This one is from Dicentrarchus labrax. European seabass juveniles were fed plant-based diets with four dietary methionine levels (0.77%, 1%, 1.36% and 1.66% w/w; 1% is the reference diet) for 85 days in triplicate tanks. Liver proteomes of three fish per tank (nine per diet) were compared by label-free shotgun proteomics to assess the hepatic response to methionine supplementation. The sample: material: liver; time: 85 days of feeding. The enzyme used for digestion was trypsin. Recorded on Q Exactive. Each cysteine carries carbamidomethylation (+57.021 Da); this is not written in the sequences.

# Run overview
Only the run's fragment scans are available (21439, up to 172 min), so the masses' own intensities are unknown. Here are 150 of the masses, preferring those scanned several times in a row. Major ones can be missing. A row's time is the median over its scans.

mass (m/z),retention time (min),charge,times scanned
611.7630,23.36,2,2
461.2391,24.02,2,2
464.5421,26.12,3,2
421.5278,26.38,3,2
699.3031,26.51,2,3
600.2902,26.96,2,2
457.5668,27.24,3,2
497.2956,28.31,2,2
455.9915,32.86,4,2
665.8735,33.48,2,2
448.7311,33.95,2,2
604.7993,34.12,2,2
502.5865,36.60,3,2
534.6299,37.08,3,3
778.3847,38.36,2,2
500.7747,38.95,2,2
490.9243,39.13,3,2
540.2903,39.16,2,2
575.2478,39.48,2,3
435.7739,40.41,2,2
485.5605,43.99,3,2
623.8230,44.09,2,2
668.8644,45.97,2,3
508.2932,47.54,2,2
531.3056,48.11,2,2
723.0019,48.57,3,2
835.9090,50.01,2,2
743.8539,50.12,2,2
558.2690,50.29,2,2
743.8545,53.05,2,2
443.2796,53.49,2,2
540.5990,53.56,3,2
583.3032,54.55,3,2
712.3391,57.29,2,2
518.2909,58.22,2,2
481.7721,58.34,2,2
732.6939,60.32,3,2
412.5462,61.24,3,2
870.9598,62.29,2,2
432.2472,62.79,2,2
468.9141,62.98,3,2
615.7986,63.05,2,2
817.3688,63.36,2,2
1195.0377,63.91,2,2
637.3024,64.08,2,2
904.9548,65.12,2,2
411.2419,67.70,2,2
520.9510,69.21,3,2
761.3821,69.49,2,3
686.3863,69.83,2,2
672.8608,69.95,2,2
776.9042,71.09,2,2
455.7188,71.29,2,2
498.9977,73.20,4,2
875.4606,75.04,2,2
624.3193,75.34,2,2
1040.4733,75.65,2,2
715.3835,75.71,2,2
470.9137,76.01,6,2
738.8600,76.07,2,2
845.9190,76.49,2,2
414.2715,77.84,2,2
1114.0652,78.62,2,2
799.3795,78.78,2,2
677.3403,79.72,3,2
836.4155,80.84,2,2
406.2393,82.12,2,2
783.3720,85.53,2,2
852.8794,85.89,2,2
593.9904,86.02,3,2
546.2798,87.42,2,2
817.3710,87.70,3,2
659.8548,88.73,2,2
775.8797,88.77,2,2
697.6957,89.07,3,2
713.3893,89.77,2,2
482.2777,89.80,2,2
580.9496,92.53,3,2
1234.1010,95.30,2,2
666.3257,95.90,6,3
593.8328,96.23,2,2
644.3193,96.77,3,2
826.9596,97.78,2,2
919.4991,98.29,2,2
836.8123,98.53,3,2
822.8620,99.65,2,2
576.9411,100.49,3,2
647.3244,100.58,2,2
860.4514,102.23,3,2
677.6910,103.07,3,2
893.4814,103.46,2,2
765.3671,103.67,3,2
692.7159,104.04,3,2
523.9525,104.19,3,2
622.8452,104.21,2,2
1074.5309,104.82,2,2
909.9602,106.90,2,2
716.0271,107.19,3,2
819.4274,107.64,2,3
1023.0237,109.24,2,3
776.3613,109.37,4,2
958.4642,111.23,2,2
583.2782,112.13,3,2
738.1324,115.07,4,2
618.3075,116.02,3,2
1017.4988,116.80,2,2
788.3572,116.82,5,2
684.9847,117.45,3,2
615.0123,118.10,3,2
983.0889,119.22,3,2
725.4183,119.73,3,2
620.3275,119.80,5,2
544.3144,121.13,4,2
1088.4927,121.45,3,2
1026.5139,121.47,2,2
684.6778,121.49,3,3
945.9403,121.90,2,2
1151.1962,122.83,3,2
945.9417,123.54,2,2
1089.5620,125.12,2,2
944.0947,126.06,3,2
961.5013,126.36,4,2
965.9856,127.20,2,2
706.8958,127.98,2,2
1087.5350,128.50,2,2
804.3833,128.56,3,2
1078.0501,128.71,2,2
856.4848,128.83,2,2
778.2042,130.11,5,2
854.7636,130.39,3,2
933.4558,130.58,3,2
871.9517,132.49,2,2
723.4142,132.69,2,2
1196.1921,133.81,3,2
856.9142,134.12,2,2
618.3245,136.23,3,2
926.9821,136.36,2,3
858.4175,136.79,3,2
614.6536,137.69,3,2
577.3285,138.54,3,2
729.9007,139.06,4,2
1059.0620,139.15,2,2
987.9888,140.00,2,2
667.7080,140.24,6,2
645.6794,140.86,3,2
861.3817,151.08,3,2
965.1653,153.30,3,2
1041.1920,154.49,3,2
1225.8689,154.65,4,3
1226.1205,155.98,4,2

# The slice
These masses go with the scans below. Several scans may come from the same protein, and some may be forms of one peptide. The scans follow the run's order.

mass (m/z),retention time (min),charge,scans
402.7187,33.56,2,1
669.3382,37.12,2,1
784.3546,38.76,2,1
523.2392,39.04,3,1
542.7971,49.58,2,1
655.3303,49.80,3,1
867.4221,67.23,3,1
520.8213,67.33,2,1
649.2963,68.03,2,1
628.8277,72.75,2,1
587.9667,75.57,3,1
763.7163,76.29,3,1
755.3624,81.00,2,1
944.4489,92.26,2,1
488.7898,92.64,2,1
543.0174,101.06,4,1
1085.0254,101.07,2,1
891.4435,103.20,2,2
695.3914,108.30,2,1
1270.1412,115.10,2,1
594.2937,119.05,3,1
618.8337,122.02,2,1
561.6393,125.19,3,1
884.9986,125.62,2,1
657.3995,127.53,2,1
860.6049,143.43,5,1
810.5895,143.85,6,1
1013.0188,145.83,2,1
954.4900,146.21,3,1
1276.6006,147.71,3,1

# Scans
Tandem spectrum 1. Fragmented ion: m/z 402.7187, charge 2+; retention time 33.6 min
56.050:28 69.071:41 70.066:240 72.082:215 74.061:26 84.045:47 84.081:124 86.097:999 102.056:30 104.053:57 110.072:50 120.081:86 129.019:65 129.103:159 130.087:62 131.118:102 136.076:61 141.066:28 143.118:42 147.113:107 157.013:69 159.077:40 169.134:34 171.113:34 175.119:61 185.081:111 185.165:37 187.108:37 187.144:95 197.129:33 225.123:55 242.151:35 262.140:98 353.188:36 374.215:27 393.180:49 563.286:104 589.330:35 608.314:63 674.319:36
Peak labels:
- y1, 147.113
- y2, 262.140
- y3, 393.180
- y5, 563.286
- b2, 242.151
- y1-18, 129.103
- y1-17, 130.087
- y6-17, 674.319
- b2-17, 225.123
- int(GL-28), 143.118
- int(GL), 171.113
- immonium Q-17, 84.045
- immonium K-17, 84.081
- immonium L/I, 86.097
- immonium M, 104.053
ID: IQGLMDK - probable, 95%

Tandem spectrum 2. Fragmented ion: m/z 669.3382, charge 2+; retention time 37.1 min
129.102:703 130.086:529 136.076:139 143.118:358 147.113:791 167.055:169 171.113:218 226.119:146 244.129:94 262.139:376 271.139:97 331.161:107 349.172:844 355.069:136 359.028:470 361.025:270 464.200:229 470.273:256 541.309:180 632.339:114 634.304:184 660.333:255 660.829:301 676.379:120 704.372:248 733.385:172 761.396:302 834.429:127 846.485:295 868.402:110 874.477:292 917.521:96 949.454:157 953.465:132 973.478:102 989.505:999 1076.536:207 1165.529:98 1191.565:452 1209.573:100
Peak labels:
- y1, 147.113
- y2, 262.139
- y3, 349.172
- y4, 464.200
- y6, 634.304
- y8, 868.402
- b4, 470.273
- b5, 541.309
- b6, 704.372
- b7, 761.396
- b8, 874.477
- b9, 989.505
- b10, 1076.536
- b11, 1191.565
- y1-18, 129.102
- y1-17, 130.086
- y2-18, 244.129
- y3-18, 331.161
- a6, 676.379
- a8, 846.485
- prec-18^2, 660.333
- prec-17^2, 660.829
- immonium Y, 136.076
ID: RALEAYGLDSDK - secure, 99%
Probable second peptide in the scan: GLSEDTTDQTLR (2+, m/z 668.32): b2 171.113, y5 632.339, y6 733.385, y7 834.429, y8 949.454, y10 1165.529

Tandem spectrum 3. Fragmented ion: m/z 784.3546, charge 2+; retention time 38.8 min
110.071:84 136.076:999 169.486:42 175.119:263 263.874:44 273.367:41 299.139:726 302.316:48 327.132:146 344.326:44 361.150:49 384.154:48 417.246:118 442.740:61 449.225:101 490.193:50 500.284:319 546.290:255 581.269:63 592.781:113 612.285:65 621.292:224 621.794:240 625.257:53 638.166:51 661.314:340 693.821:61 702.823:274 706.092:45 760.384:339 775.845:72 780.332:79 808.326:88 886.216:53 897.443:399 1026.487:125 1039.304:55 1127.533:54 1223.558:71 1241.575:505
Peak labels:
- y1, 175.119
- y3, 417.246
- y4, 546.290
- y5, 661.314
- y6, 760.384
- y7, 897.443
- y7^2, 449.225
- y8, 1026.487
- y9, 1127.533
- y10^2, 592.781
- y11, 1241.575
- y11^2, 621.292
- y12^2, 702.823
- b2, 327.132
- b3, 384.154
- b7, 808.326
- y11-18, 1223.558
- y11-18^2, 612.285
- y12-18^2, 693.821
- a2, 299.139
- a7, 780.332
- prec-17^2, 775.845
- immonium H, 110.071
- immonium Y, 136.076
- y11^2+i, 621.794
ID: YYGGTEHVDELER - secure, 99%

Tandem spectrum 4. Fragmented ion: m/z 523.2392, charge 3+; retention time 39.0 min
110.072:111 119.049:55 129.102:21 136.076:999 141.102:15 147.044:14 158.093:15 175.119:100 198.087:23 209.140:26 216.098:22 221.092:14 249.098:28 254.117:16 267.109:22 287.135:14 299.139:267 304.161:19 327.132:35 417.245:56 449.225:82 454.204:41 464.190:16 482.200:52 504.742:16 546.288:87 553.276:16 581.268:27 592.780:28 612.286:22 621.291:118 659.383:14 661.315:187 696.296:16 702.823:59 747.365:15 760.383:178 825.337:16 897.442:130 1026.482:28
The same neutral mass as scan 3, at another charge and at about the same time. Recurring here: that scan's y5, y6, y7, y7^2, y8, y10^2, y11^2 and y12^2.
Peak labels:
- y1, 175.119
- y2, 304.161
- y3, 417.245
- y4, 546.288
- y5, 661.315
- y6, 760.383
- y7, 897.442
- y7^2, 449.225
- y8, 1026.482
- y10^2, 592.780
- y11^2, 621.291
- y12^2, 702.823
- b2, 327.132
- b8^2, 454.204
- y1-17, 158.093
- y2-17, 287.135
- y8-18^2, 504.742
- y11-18^2, 612.286
- a2, 299.139
- int(GGT-18), 198.087
- int(GGT), 216.098
- int(YG), 221.092
- int(EH-18), 249.098
- int(EH), 267.109
- immonium H, 110.072
- immonium Y, 136.076
ID: YYGGTEHVDELER - secure, 99%

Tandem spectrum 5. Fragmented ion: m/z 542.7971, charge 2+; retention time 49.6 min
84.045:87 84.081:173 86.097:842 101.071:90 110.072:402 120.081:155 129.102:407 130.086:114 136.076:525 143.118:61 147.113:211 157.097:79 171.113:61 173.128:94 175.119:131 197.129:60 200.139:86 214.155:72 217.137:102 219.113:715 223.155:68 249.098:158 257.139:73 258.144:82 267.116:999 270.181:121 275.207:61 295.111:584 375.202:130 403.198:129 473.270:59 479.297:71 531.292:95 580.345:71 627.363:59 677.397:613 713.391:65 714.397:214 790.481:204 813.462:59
Peak labels:
- y1, 147.113
- y2, 275.207
- y4, 479.297
- y5, 580.345
- y6, 677.397
- y7, 790.481
- b2, 295.111
- y1-18, 129.102
- y1-17, 130.086
- a2, 267.116
- int(PTGF), 403.198
- int(PTGFK), 531.292
- immonium K-17, 84.081
- immonium L/I, 86.097
- immonium F, 120.081
- immonium Y, 136.076
ID: YMLPTGFKK - secure, 99%

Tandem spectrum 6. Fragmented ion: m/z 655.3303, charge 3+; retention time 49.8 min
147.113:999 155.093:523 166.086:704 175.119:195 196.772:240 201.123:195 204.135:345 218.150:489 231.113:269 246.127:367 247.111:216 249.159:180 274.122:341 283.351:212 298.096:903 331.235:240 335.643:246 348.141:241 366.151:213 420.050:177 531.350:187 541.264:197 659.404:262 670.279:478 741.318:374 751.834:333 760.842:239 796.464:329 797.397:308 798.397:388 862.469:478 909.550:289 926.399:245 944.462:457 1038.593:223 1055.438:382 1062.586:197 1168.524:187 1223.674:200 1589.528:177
Peak labels:
- y1, 147.113
- y2, 218.150
- y3, 331.235
- y5, 531.350
- y6, 659.404
- y7, 796.464
- y8, 909.550
- y9, 1038.593
- y11, 1223.674
- b2, 298.096
- b5, 670.279
- b5^2, 335.643
- b6, 741.318
- b8, 926.399
- b9, 1055.438
- b10, 1168.524
- b13^2, 760.842
- y2-17, 201.123
- b13-18^2, 751.834
- int(CI-28), 246.127
- int(CI), 274.122
ID: HCIMQANAELHQSILAK - secure, 99%

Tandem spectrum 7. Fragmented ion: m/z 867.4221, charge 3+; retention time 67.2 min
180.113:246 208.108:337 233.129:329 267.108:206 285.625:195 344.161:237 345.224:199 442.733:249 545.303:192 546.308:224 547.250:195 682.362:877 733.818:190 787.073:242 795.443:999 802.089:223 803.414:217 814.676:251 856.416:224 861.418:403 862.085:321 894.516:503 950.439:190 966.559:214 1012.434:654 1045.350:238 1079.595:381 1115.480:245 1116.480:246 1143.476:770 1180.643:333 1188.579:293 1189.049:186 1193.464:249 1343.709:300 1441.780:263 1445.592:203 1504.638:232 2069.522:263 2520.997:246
Peak labels:
- y4, 545.303
- y5, 682.362
- y6, 795.443
- y7, 894.516
- y9, 1079.595
- y10, 1180.643
- y11, 1343.709
- b2-18, 208.108
- b9-17, 1012.434
- b10-17, 1143.476
- b13-17, 1504.638
- prec-18^3, 861.418
- int(HE), 267.108
- int(PYTNA), 547.250
ID: QPSTTDRENMPYTNAVIHEIQR - probable, 90%

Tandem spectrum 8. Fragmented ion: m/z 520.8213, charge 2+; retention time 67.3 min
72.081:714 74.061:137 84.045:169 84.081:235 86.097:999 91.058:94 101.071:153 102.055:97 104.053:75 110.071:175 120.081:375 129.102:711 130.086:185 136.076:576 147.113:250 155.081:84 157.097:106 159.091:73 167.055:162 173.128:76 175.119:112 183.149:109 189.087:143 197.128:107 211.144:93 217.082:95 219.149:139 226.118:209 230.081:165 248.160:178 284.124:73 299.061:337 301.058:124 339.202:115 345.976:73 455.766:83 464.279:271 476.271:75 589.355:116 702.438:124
Peak labels:
- y1, 147.113
- y2, 248.160
- y4, 476.271
- y5, 589.355
- y6, 702.438
- y8^2, 464.279
- b2, 211.144
- b3, 339.202
- y1-18, 129.102
- y1-17, 130.086
- y8-17^2, 455.766
- a2, 183.149
- int(PQ), 226.118
- immonium V, 72.081
- immonium T, 74.061
- immonium E-18, 84.045
- immonium K-17, 84.081
- immonium L/I, 86.097
- immonium Q, 101.071
- immonium E, 102.055
ID: LPQIIVETK - secure, 99%

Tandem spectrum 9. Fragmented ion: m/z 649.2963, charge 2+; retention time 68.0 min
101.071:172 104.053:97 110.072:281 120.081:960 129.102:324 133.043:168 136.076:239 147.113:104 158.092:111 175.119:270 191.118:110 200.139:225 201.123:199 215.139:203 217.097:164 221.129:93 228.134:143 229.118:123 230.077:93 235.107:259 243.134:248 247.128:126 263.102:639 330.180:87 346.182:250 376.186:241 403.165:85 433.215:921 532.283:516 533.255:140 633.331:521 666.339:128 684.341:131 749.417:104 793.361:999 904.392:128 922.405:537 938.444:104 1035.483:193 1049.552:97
Peak labels:
- y1, 175.119
- y4, 346.182
- y5, 433.215
- y6, 532.283
- y7, 633.331
- y8, 793.361
- y9, 922.405
- y10, 1035.483
- b2, 263.102
- b3, 376.186
- y1-17, 158.092
- y9-18, 904.392
- a2, 235.107
- int(TV), 201.123
- int(LE-28), 215.139
- int(DL), 229.118
- int(LE), 243.134
- int(LEC), 403.165
- immonium F, 120.081
- immonium C(cam), 133.043
ID: FDLECTVSGGGR - secure, 99%

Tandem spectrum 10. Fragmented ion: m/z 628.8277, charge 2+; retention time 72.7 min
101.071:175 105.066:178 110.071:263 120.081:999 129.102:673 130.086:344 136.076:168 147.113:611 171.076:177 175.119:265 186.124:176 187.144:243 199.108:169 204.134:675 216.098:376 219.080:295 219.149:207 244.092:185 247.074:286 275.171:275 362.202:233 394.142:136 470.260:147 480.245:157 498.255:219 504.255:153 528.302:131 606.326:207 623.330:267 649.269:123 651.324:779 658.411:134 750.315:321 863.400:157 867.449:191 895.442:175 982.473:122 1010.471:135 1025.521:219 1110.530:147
Peak labels:
- y1, 147.113
- y2, 204.134
- y3, 275.171
- y4, 362.202
- y6, 606.326
- b4, 504.255
- b5, 651.324
- b7, 895.442
- b8, 982.473
- b10, 1110.530
- y1-18, 129.102
- y1-17, 130.086
- y2-18, 186.124
- a5, 623.330
- a7, 867.449
- int(SAG), 216.098
- immonium F, 120.081
ID: REAFFPFSAGK - secure, 99%
Probable second peptide in the scan: DMFLTCAQDR (2+, m/z 628.77): y1 175.119, b2 247.074, b3 394.142, y5 649.269, y6 750.315, y7 863.400, y8 1010.471

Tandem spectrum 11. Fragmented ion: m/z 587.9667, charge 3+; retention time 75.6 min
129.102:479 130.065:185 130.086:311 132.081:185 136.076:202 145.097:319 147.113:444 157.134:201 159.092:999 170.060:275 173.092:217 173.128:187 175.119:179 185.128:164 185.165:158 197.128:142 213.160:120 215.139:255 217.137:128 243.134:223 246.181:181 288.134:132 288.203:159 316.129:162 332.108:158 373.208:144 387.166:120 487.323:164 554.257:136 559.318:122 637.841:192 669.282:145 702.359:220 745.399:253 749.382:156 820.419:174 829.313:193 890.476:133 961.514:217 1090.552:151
Peak labels:
- y1, 147.113
- y2, 246.181
- y5, 487.323
- y8, 890.476
- y9, 961.514
- y10, 1090.552
- y12^2, 637.841
- y13^2, 702.359
- b2, 173.092
- y1-18, 129.102
- y1-17, 130.086
- a2, 145.097
- int(AL-28), 157.134
- int(AL), 185.128
- int(LV-28), 185.165
- int(LV), 213.160
- int(LE-28), 215.139
- int(LE), 243.134
- int(TW), 288.134
- int(WE), 316.129
- int(WEA), 387.166
- immonium W, 159.092
ID: ATWEALEACKDAGLVK - secure, 99%

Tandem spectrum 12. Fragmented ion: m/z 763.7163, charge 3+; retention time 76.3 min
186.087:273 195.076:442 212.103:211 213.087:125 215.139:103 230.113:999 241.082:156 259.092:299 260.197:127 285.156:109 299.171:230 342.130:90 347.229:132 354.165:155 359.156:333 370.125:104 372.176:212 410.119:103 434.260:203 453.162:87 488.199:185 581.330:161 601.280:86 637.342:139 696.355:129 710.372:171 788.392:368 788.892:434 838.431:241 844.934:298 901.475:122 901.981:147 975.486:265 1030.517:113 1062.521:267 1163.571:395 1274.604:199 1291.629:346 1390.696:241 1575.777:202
Peak labels:
- y2, 260.197
- y3, 347.229
- y4, 434.260
- y5, 581.330
- y6, 710.372
- y7, 838.431
- y8, 975.486
- y9, 1062.521
- y10, 1163.571
- y11, 1291.629
- y12, 1390.696
- y14, 1575.777
- y14^2, 788.392
- y15^2, 844.934
- y16^2, 901.475
- y18^2, 1030.517
- b2, 230.113
- b3, 359.156
- b4, 488.199
- b5, 601.280
- y11-17, 1274.604
- b2-18, 212.103
- b2-17, 213.087
- b3-17, 342.130
- b6-18, 696.355
- int(GQ), 186.087
- int(EE-18), 241.082
- int(EE), 259.092
- int(GQV), 285.156
- int(LGQ), 299.171
- int(EEL-18), 354.165
- int(EEL), 372.176
- y14^2+i, 788.892
- y16^2+i, 901.981
ID: TQEELLGQVQTSHQEFSSLK - secure, 99%

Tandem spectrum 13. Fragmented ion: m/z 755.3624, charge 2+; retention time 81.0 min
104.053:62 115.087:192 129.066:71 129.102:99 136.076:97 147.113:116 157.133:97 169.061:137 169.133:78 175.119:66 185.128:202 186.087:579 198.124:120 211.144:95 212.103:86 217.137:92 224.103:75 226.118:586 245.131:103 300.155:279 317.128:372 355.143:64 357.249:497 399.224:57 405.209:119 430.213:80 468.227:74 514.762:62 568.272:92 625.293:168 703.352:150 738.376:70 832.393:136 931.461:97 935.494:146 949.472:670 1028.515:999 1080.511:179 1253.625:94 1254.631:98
Peak labels:
- y1, 147.113
- y4, 405.209
- y5, 568.272
- y6, 625.293
- y7, 738.376
- y9, 949.472
- y10, 1080.511
- b2, 186.087
- b3, 317.128
- b4, 430.213
- y1-18, 129.102
- y9-18, 931.461
- b2-17, 169.061
- immonium M, 104.053
- immonium Y, 136.076
ID: GQMLMPNIGYGSNK - secure, 99%
Probable second peptide in the scan: LAAPQPVEGWEGVR (2+, m/z 754.90): y1 175.119, b2 185.128, y6 703.352, y7 832.393, y9 1028.515, y11 1253.625

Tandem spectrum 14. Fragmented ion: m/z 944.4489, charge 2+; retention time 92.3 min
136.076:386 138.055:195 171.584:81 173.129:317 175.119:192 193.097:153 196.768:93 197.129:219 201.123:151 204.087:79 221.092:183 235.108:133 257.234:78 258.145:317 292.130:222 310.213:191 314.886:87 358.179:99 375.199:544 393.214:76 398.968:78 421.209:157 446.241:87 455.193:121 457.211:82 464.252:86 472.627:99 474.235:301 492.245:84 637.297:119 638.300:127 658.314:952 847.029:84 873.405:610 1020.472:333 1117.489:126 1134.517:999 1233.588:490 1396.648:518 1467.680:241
Peak labels:
- y1, 175.119
- y3, 375.199
- y6, 658.314
- y8, 873.405
- y9, 1020.472
- y10, 1134.517
- y11, 1233.588
- y12, 1396.648
- y13, 1467.680
- b2, 201.123
- b3, 258.145
- b4, 421.209
- b5, 492.245
- y10-17, 1117.489
- b5-18, 474.235
- b6-18, 637.297
- a2, 173.129
- a4, 393.214
- a5, 464.252
- int(GY-28), 193.097
- int(GY), 221.092
- int(YA), 235.108
- int(GYA), 292.130
- int(GYAY), 455.193
- immonium Y, 136.076
ID: SLGYAYVNFSQPADAER - secure, 99%

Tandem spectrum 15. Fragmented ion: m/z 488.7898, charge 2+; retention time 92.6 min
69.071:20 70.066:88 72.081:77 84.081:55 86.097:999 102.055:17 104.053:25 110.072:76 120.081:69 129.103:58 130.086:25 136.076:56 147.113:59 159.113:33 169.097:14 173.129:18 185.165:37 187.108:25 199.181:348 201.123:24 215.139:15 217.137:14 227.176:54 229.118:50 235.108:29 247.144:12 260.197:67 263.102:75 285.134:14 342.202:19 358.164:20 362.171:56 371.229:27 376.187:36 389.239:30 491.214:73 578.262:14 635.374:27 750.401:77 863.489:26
Peak labels:
- y1, 147.113
- y2, 260.197
- y3, 389.239
- y5, 635.374
- y6, 750.401
- y7, 863.489
- b2, 227.176
- b3, 342.202
- y1-18, 129.103
- y1-17, 130.086
- y3-18, 371.229
- a2, 199.181
- int(ID-28), 201.123
- int(ID), 229.118
- int(DF-28), 235.108
- int(FV), 247.144
- int(DF), 263.102
- int(DFV), 362.171
- int(IDF), 376.187
- int(DFVE), 491.214
- immonium V, 72.081
- immonium K-17, 84.081
- immonium L/I, 86.097
- immonium E, 102.055
- immonium F, 120.081
ID: IIDFVEIK - secure, 99%

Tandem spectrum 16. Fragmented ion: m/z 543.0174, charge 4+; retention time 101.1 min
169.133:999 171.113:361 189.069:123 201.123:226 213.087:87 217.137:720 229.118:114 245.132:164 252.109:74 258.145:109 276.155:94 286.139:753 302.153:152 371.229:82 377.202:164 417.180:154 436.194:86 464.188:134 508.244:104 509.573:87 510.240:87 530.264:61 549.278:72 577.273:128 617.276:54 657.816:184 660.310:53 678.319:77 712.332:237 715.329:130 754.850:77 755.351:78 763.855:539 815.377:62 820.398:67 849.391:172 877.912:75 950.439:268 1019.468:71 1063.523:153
Peak labels:
- y2, 276.155
- y3, 377.202
- y4, 508.244
- y6, 712.332
- y7, 849.391
- y8, 950.439
- y9, 1063.523
- y12^2, 657.816
- y13^2, 715.329
- y14^2, 763.855
- y14^3, 509.573
- y15^2, 820.398
- y16^2, 877.912
- b2, 245.132
- b3, 302.153
- b5, 530.264
- y2-18, 258.145
- y14-18^2, 754.850
- a2, 217.137
- int(GL), 171.113
- int(MG), 189.069
- int(LD-28), 201.123
- int(PD), 213.087
- int(LD), 229.118
- int(GGH), 252.109
- int(GLD), 286.139
- int(MGLD), 417.180
- int(PDGGH), 464.188
- int(PDGGHL), 577.273
- y14-18^2+i, 755.351
ID: IMGLDLPDGGHLTHGFMTEK - secure, 99%

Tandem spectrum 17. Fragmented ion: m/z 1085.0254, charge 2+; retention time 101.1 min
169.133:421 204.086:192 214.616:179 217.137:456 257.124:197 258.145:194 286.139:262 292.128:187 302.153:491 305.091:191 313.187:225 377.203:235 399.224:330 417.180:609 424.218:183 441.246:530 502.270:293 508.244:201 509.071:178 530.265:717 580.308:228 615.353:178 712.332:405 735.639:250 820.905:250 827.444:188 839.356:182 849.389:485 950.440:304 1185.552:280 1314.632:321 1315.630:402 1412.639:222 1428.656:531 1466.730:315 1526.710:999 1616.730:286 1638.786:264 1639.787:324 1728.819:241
Same neutral mass as scan 16, at another charge and at about the same time. Shared peaks include scan 16's b3, b5, y3, y4, y6, y7 and y8.
Peak labels:
- y3, 377.203
- y4, 508.244
- y6, 712.332
- y7, 849.389
- y8, 950.440
- y12, 1314.632
- y14, 1526.710
- y15, 1639.787
- b3, 302.153
- b5, 530.265
- y2-18, 258.145
- y13-17, 1412.639
- a2, 217.137
- a5, 502.270
- int(GLD), 286.139
- int(GLDL), 399.224
- int(MGLD), 417.180
- y12+i, 1315.630
ID: IMGLDLPDGGHLTHGFMTEK - probable, 90%

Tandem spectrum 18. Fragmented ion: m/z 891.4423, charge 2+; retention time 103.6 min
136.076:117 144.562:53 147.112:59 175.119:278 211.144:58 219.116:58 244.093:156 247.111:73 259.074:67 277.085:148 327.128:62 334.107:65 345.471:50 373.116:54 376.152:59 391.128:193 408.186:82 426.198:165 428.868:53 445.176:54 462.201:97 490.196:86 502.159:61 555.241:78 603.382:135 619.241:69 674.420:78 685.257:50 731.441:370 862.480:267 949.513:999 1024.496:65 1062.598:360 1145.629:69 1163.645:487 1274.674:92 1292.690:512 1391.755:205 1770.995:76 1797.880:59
Peak labels: no ion series assigned
ID: none found

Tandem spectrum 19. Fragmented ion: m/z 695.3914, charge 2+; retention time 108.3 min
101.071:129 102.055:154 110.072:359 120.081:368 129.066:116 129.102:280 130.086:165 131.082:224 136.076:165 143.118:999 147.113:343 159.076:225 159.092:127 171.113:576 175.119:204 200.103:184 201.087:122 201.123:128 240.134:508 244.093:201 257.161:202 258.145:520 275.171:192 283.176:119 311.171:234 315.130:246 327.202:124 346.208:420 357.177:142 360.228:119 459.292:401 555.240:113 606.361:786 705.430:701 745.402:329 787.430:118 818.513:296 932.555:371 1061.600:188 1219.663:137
Peak labels:
- y1, 147.113
- y2, 275.171
- y3, 346.208
- y4, 459.292
- y5, 606.361
- y6, 705.430
- y7, 818.513
- y8, 932.555
- y9, 1061.600
- y11, 1219.663
- b2, 171.113
- b3, 258.145
- y1-18, 129.102
- y1-17, 130.086
- y2-18, 257.161
- b3-18, 240.134
- b4-18, 311.171
- b6-17, 555.240
- a2, 143.118
- int(SA-28), 131.082
- int(SA), 159.076
- int(AQ), 200.103
- int(AE), 201.087
- int(LS), 201.123
- int(EN), 244.093
- int(AEN), 315.130
- int(NLV), 327.202
- int(ENL), 357.177
- int(LVF), 360.228
- immonium Q, 101.071
- immonium E, 102.055
- immonium F, 120.081
ID: GLSAENLVFLAQK - secure, 99%

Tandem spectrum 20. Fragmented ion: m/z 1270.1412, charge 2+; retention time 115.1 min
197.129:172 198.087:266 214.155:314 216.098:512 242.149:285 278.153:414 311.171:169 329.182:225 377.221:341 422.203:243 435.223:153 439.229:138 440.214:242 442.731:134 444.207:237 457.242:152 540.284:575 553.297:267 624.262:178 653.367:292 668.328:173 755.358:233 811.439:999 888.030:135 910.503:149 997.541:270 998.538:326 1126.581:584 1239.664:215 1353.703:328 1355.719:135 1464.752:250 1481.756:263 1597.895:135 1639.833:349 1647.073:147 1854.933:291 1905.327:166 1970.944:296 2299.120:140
Peak labels:
- y2, 278.153
- y3, 377.221
- y4, 540.284
- y5, 653.367
- y7, 811.439
- y8, 910.503
- y9, 997.541
- y10, 1126.581
- y11, 1239.664
- y12, 1353.703
- y13, 1481.756
- y15, 1639.833
- y17, 1854.933
- b2, 242.149
- b3, 329.182
- b4, 457.242
- y13-17, 1464.752
- b3-18, 311.171
- b4-18, 439.229
- b4-17, 440.214
- b5-17, 553.297
- b6-17, 668.328
- b7-17, 755.358
- a2, 214.155
- int(SQ-18), 198.087
- int(SQ), 216.098
- int(GTLY), 435.223
- int(SQLD), 444.207
- y9+i, 998.538
ID: QISQLDSQSAQNIESVGTLYVMK - secure, 99%

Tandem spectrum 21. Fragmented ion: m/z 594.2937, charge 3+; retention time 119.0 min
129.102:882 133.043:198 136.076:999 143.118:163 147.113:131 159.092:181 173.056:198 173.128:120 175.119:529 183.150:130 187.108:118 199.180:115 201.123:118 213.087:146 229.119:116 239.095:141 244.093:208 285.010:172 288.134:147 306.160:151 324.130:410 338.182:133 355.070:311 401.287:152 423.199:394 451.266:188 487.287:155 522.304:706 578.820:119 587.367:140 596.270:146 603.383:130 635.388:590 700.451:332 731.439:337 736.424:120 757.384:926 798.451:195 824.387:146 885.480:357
Peak labels:
- y1, 175.119
- y2, 338.182
- y3, 451.266
- y4, 522.304
- y5, 635.388
- y6, 798.451
- y7, 885.480
- b3, 324.130
- b4, 423.199
- int(PD), 213.087
- immonium Y, 136.076
ID: DAHVPDFNSYLALYR - secure, 99%

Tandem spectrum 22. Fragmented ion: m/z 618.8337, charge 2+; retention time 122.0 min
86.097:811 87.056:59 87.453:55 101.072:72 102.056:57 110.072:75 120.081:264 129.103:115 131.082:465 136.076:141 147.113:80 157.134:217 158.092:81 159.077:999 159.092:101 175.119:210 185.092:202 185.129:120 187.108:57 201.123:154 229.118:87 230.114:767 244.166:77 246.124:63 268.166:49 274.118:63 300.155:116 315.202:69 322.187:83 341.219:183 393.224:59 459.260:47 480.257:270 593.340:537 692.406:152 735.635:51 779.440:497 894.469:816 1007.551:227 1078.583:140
Peak labels:
- y1, 175.119
- y2, 322.187
- y3, 393.224
- y4, 480.257
- y5, 593.340
- y6, 692.406
- y7, 779.440
- y8, 894.469
- y9, 1007.551
- y10, 1078.583
- b2, 159.077
- b3, 230.114
- y1-17, 158.092
- a2, 131.082
- int(AL-28), 157.134
- int(AL), 185.129
- int(SV), 187.108
- int(LS), 201.123
- int(LD), 229.118
- int(ALD), 300.155
- immonium L/I, 86.097
- immonium F, 120.081
ID: SAALDSVLSAFR - secure, 99%

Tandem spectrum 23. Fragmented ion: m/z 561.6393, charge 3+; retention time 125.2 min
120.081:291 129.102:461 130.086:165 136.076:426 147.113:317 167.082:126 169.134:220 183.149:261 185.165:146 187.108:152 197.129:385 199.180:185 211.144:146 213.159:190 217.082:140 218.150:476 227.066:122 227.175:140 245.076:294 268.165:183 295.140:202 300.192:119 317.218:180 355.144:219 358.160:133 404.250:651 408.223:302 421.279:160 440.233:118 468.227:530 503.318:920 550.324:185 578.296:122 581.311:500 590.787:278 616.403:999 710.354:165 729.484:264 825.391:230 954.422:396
Peak labels:
- y1, 147.113
- y2, 218.150
- y3, 317.218
- y4, 404.250
- y5, 503.318
- y6, 616.403
- y7, 729.484
- b3, 355.144
- b4, 468.227
- b5, 581.311
- b6, 710.354
- b8, 954.422
- y1-18, 129.102
- y1-17, 130.086
- y3-17, 300.192
- a4, 440.233
- int(PL-28), 183.149
- int(LV-28), 185.165
- int(VS), 187.108
- int(LL-28), 199.180
- int(PL), 211.144
- int(LV), 213.159
- int(ED-28), 217.082
- int(ED-18), 227.066
- int(LL), 227.175
- int(ED), 245.076
- int(LED), 358.160
- int(PPLL), 421.279
- int(PPLLE), 550.324
ID: CPPLLEDELLVSVAK - probable, 90%; CPPLLEDELLVSIGK - outside chance, 5%
The evidence is split between these peptides.

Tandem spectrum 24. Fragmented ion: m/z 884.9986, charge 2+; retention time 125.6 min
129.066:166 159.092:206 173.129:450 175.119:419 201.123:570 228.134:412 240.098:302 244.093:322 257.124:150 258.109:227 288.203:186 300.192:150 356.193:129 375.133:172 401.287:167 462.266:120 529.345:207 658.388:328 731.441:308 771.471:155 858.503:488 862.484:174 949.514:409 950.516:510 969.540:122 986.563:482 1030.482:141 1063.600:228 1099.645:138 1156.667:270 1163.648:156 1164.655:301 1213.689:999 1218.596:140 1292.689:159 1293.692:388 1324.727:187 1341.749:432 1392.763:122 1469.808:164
Peak labels:
- y1, 175.119
- y2, 288.203
- y3, 401.287
- y4, 529.345
- y5, 658.388
- y6, 771.471
- y7, 858.503
- y8, 986.563
- y9, 1099.645
- y10, 1156.667
- y11, 1213.689
- y12, 1341.749
- y13, 1469.808
- b2, 201.123
- b3, 300.192
- y8-17, 969.540
- y12-17, 1324.727
- a2, 173.129
- int(VQ), 228.134
- int(EQ-18), 240.098
- int(QQ), 257.124
- int(EQ), 258.109
- int(VQQ), 356.193
ID: SIVQQGGLQSIEQLIR - secure, 99%

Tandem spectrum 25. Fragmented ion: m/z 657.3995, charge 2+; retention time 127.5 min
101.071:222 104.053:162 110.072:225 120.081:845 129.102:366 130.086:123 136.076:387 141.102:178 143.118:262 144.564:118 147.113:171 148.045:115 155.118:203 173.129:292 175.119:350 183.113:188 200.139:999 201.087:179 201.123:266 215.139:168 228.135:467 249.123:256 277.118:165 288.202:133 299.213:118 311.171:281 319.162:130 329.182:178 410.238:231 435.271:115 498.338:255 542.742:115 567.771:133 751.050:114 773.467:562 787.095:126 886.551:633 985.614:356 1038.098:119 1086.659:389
Peak labels:
- y1, 175.119
- y2, 288.202
- y4, 498.338
- y6, 773.467
- y7, 886.551
- y8, 985.614
- y9, 1086.659
- b2, 228.135
- b3, 329.182
- y7-17^2, 435.271
- b3-18, 311.171
- b4-18, 410.238
- a2, 200.139
- int(TV-28), 173.129
- int(TV-18), 183.113
- int(TV), 201.123
- int(IT), 215.139
- immonium Q, 101.071
- immonium F, 120.081
ID: NITVIFQPLLR - secure, 99%

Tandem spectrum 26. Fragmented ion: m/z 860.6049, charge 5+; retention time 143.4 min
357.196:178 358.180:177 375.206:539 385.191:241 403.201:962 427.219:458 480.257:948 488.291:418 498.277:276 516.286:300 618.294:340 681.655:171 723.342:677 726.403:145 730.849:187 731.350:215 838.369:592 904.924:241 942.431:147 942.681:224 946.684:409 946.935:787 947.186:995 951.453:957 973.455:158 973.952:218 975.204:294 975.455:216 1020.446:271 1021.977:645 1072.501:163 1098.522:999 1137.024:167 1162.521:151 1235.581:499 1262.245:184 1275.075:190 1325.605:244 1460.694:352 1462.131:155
Peak labels:
- y4, 480.257
- y6, 723.342
- y7, 838.369
- y8, 951.453
- y9, 1098.522
- y10, 1235.581
- y10^2, 618.294
- y12, 1460.694
- y12^2, 730.849
- y15^2, 904.924
- y16^2, 973.455
- y17^2, 1021.977
- y17^3, 681.655
- y18^2, 1072.501
- y19^2, 1137.024
- b4, 403.201
- b5, 516.286
- b4-18, 385.191
- b5-18, 498.277
- a4, 375.206
- a5, 488.291
- int(PTLD), 427.219
- y12^2+i, 731.350
- y16^2+i, 973.952
ID: GTMILPTLDSVLHDESMWETPHSFNPQHFLDQDGTFR - probable, 90%

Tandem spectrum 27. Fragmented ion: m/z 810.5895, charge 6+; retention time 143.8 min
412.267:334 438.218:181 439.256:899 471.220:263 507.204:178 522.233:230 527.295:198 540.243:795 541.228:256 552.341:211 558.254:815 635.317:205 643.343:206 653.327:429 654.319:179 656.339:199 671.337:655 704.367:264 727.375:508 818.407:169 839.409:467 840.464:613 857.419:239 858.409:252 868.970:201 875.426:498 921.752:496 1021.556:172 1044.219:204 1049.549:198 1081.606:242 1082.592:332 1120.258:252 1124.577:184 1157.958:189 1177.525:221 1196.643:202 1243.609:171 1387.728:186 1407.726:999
Peak labels: no ion series assigned
ID: unknown

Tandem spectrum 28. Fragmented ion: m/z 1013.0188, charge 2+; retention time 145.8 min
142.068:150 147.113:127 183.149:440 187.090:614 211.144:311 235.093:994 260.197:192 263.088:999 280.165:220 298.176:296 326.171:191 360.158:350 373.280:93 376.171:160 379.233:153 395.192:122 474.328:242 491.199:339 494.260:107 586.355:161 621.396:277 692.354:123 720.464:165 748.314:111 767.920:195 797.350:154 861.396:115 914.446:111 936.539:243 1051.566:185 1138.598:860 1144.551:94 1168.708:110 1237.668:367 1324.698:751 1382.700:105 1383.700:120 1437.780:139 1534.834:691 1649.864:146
Peak labels:
- y1, 147.113
- y2, 260.197
- y3, 373.280
- y4, 474.328
- y5, 621.396
- y6, 720.464
- y8, 936.539
- y9, 1051.566
- y10, 1138.598
- y11, 1237.668
- y12, 1324.698
- y13, 1437.780
- y14, 1534.834
- y14^2, 767.920
- y15, 1649.864
- b2, 263.088
- b3, 376.171
- b4, 491.199
- a2, 235.093
- int(PL-28), 183.149
- int(PL), 211.144
- int(PLS-18), 280.165
- int(PLS), 298.176
- int(LDP), 326.171
- int(MLD), 360.158
ID: MMLDPLSVSDSEVFTIIK - secure, 99%

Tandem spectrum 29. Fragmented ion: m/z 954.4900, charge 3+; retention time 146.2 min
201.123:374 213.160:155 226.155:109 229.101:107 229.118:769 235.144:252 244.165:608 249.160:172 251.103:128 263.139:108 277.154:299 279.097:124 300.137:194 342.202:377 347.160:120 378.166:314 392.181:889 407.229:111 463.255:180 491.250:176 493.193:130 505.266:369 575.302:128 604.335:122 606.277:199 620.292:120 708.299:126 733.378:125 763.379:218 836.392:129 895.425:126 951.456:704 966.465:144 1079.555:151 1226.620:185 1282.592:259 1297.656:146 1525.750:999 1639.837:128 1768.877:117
Peak labels:
- y2, 244.165
- y3, 407.229
- y8, 951.456
- y9, 1079.555
- y10, 1226.620
- y11, 1297.656
- y13, 1525.750
- y13^2, 763.379
- b2, 229.118
- b3, 392.181
- b4, 491.250
- b5, 606.277
- y2-18, 226.155
- y7-18, 836.392
- a2, 201.123
- a4, 463.255
- int(IV), 213.160
- int(PM), 229.101
- int(YV-28), 235.144
- int(LY-28), 249.160
- int(DY-28), 251.103
- int(YV), 263.139
- int(LY), 277.154
- int(DY), 279.097
- int(PMA), 300.137
- int(IVE), 342.202
- int(DYV), 378.166
- int(DYVD), 493.193
- int(DLYI), 505.266
- int(PMAFK), 575.302
- int(PGNEFY), 708.299
ID: LDYVDLYIVELPMAFKPGNEFYPK - probable, 90%

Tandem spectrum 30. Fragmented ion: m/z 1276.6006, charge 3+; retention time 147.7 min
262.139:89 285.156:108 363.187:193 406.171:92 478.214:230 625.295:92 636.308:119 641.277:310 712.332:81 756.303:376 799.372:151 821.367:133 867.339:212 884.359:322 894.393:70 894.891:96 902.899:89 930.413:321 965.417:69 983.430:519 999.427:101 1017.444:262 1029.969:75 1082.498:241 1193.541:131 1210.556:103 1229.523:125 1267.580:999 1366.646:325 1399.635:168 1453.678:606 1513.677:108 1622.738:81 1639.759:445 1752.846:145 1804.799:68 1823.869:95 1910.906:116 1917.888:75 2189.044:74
Peak labels:
- y2, 262.139
- y3, 363.187
- y4, 478.214
- y5, 641.277
- y6, 756.303
- y7, 884.359
- y8, 983.430
- y9, 1082.498
- y10, 1210.556
- y11, 1267.580
- y12, 1366.646
- y13, 1453.678
- y14, 1639.759
- y15, 1752.846
- y16, 1823.869
- y17, 1910.906
- b6, 636.308
- b7, 799.372
- b8, 930.413
- b9, 1017.444
- b11, 1229.523
- b13, 1399.635
- b14, 1513.677
- b15^2, 821.367
- b16, 1804.799
- b16^2, 902.899
- b17, 1917.888
- b20, 2189.044
- y7-17, 867.339
- y8-18, 965.417
- y10-17, 1193.541
- y14-17, 1622.738
- b9-18, 999.427
- b16-17^2, 894.393
- b19-17^2, 1029.969
- int(GLN), 285.156
- int(NQY), 406.171
- int(PDGLNQ), 625.295
- b16-17^2+i, 894.891
ID: SPNSLHYMSPDGLNQYLSALWSVGQVVQDYDTDK - secure, 99%

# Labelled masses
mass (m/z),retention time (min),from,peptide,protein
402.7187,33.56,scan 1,IQGLMDK,fga
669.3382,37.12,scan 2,RALEAYGLDSDK,Serine hydroxymethyltransferase (A0A8P4GJ62)
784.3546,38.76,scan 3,YYGGTEHVDELER,Serine hydroxymethyltransferase (A0A8P4GJ62)
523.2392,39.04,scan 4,YYGGTEHVDELER,Serine hydroxymethyltransferase (A0A8P4GJ62)
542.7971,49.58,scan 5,YMLPTGFKK,rpl32
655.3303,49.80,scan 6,HCIMQANAELHQSILAK,pdcd6ip
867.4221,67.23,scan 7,QPSTTDRENMPYTNAVIHEIQR,Cytochrome P450 2J6 (A0A8C4HDW7)
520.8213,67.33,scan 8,LPQIIVETK,ldhd
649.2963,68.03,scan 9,FDLECTVSGGGR,mrps9
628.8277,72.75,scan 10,REAFFPFSAGK,Cytochrome P450 2J6 (A0A8C4HDW7)
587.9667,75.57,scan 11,ATWEALEACKDAGLVK,NADP-dependent oxidoreductase domain-containing protein (A0A8C4FD51)
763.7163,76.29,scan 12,TQEELLGQVQTSHQEFSSLK,pdcd6ip
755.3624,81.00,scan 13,GQMLMPNIGYGSNK,rpl32
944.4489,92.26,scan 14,SLGYAYVNFSQPADAER,"Poly(A) binding protein, cytoplasmic 4 (inducible form) (A0A8C4DEQ2)"
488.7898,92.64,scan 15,IIDFVEIK,Cytochrome P450 2J6 (A0A8C4HDW7)
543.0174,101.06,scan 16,IMGLDLPDGGHLTHGFMTEK,Serine hydroxymethyltransferase (A0A8P4GJ62)
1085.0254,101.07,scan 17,IMGLDLPDGGHLTHGFMTEK,Serine hydroxymethyltransferase (A0A8P4GJ62)
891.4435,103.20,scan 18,no label,-
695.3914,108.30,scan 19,GLSAENLVFLAQK,Signal transducer and activator of transcription (A0A8P4GV56)
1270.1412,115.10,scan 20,QISQLDSQSAQNIESVGTLYVMK,fga
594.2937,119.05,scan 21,DAHVPDFNSYLALYR,acss2l
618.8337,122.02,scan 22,SAALDSVLSAFR,ldhd
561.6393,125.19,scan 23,CPPLLEDELLVSVAK,NADP-dependent oxidoreductase domain-containing protein (A0A8C4FD51)
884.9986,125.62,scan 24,SIVQQGGLQSIEQLIR,pdcd6ip
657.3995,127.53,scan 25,NITVIFQPLLR,exoc4
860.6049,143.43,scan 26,GTMILPTLDSVLHDESMWETPHSFNPQHFLDQDGTFR,Cytochrome P450 2J6 (A0A8C4HDW7)
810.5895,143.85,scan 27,no label,-
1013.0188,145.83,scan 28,MMLDPLSVSDSEVFTIIK,Serine hydroxymethyltransferase (A0A8P4GJ62)
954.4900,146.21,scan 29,LDYVDLYIVELPMAFKPGNEFYPK,NADP-dependent oxidoreductase domain-containing protein (A0A8C4NWF5)
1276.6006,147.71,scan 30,SPNSLHYMSPDGLNQYLSALWSVGQVVQDYDTDK,CPNE1

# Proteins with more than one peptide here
- Scans 1 and 20: 2 peptides of Fibrinogen C-terminal domain-containing protein (fga, A0A8C4DM08). These scans cover residues 64-70 and 197-219 of its 696 residues.
- Scans 2, 3, 4, 16, 17 and 28: 4 peptides of Serine hydroxymethyltransferase (A0A8P4GJ62). These scans cover residues 23-40, 84-96, 101-112 and 140-159 of its 485 residues.
- Scans 5 and 13: 2 peptides of 60S ribosomal protein L32 (rpl32, A0A8C4HSH6). These scans cover residues 63-76 and 80-88 of its 147 residues.
- Scans 6, 12 and 24: 3 peptides of Programmed cell death 6-interacting protein (pdcd6ip, A0A8P4KID1). These scans cover residues 253-269, 427-442 and 625-644 of its 888 residues.
- Scans 7, 10, 15 and 26: 4 peptides of Cytochrome P450 2J6 (A0A8C4HDW7). These scans cover residues 254-261, 349-370, 397-433 and 435-445 of its 501 residues.
- Scans 8 and 22: 2 peptides of Probable D-lactate dehydrogenase, mitochondrial (ldhd, A0A8C4EH09). These scans cover residues 32-43 and 382-390 of its 496 residues.
- Scans 11 and 23: 2 peptides of NADP-dependent oxidoreductase domain-containing protein (A0A8C4FD51). These scans cover residues 147-162 and 233-247 of its 324 residues.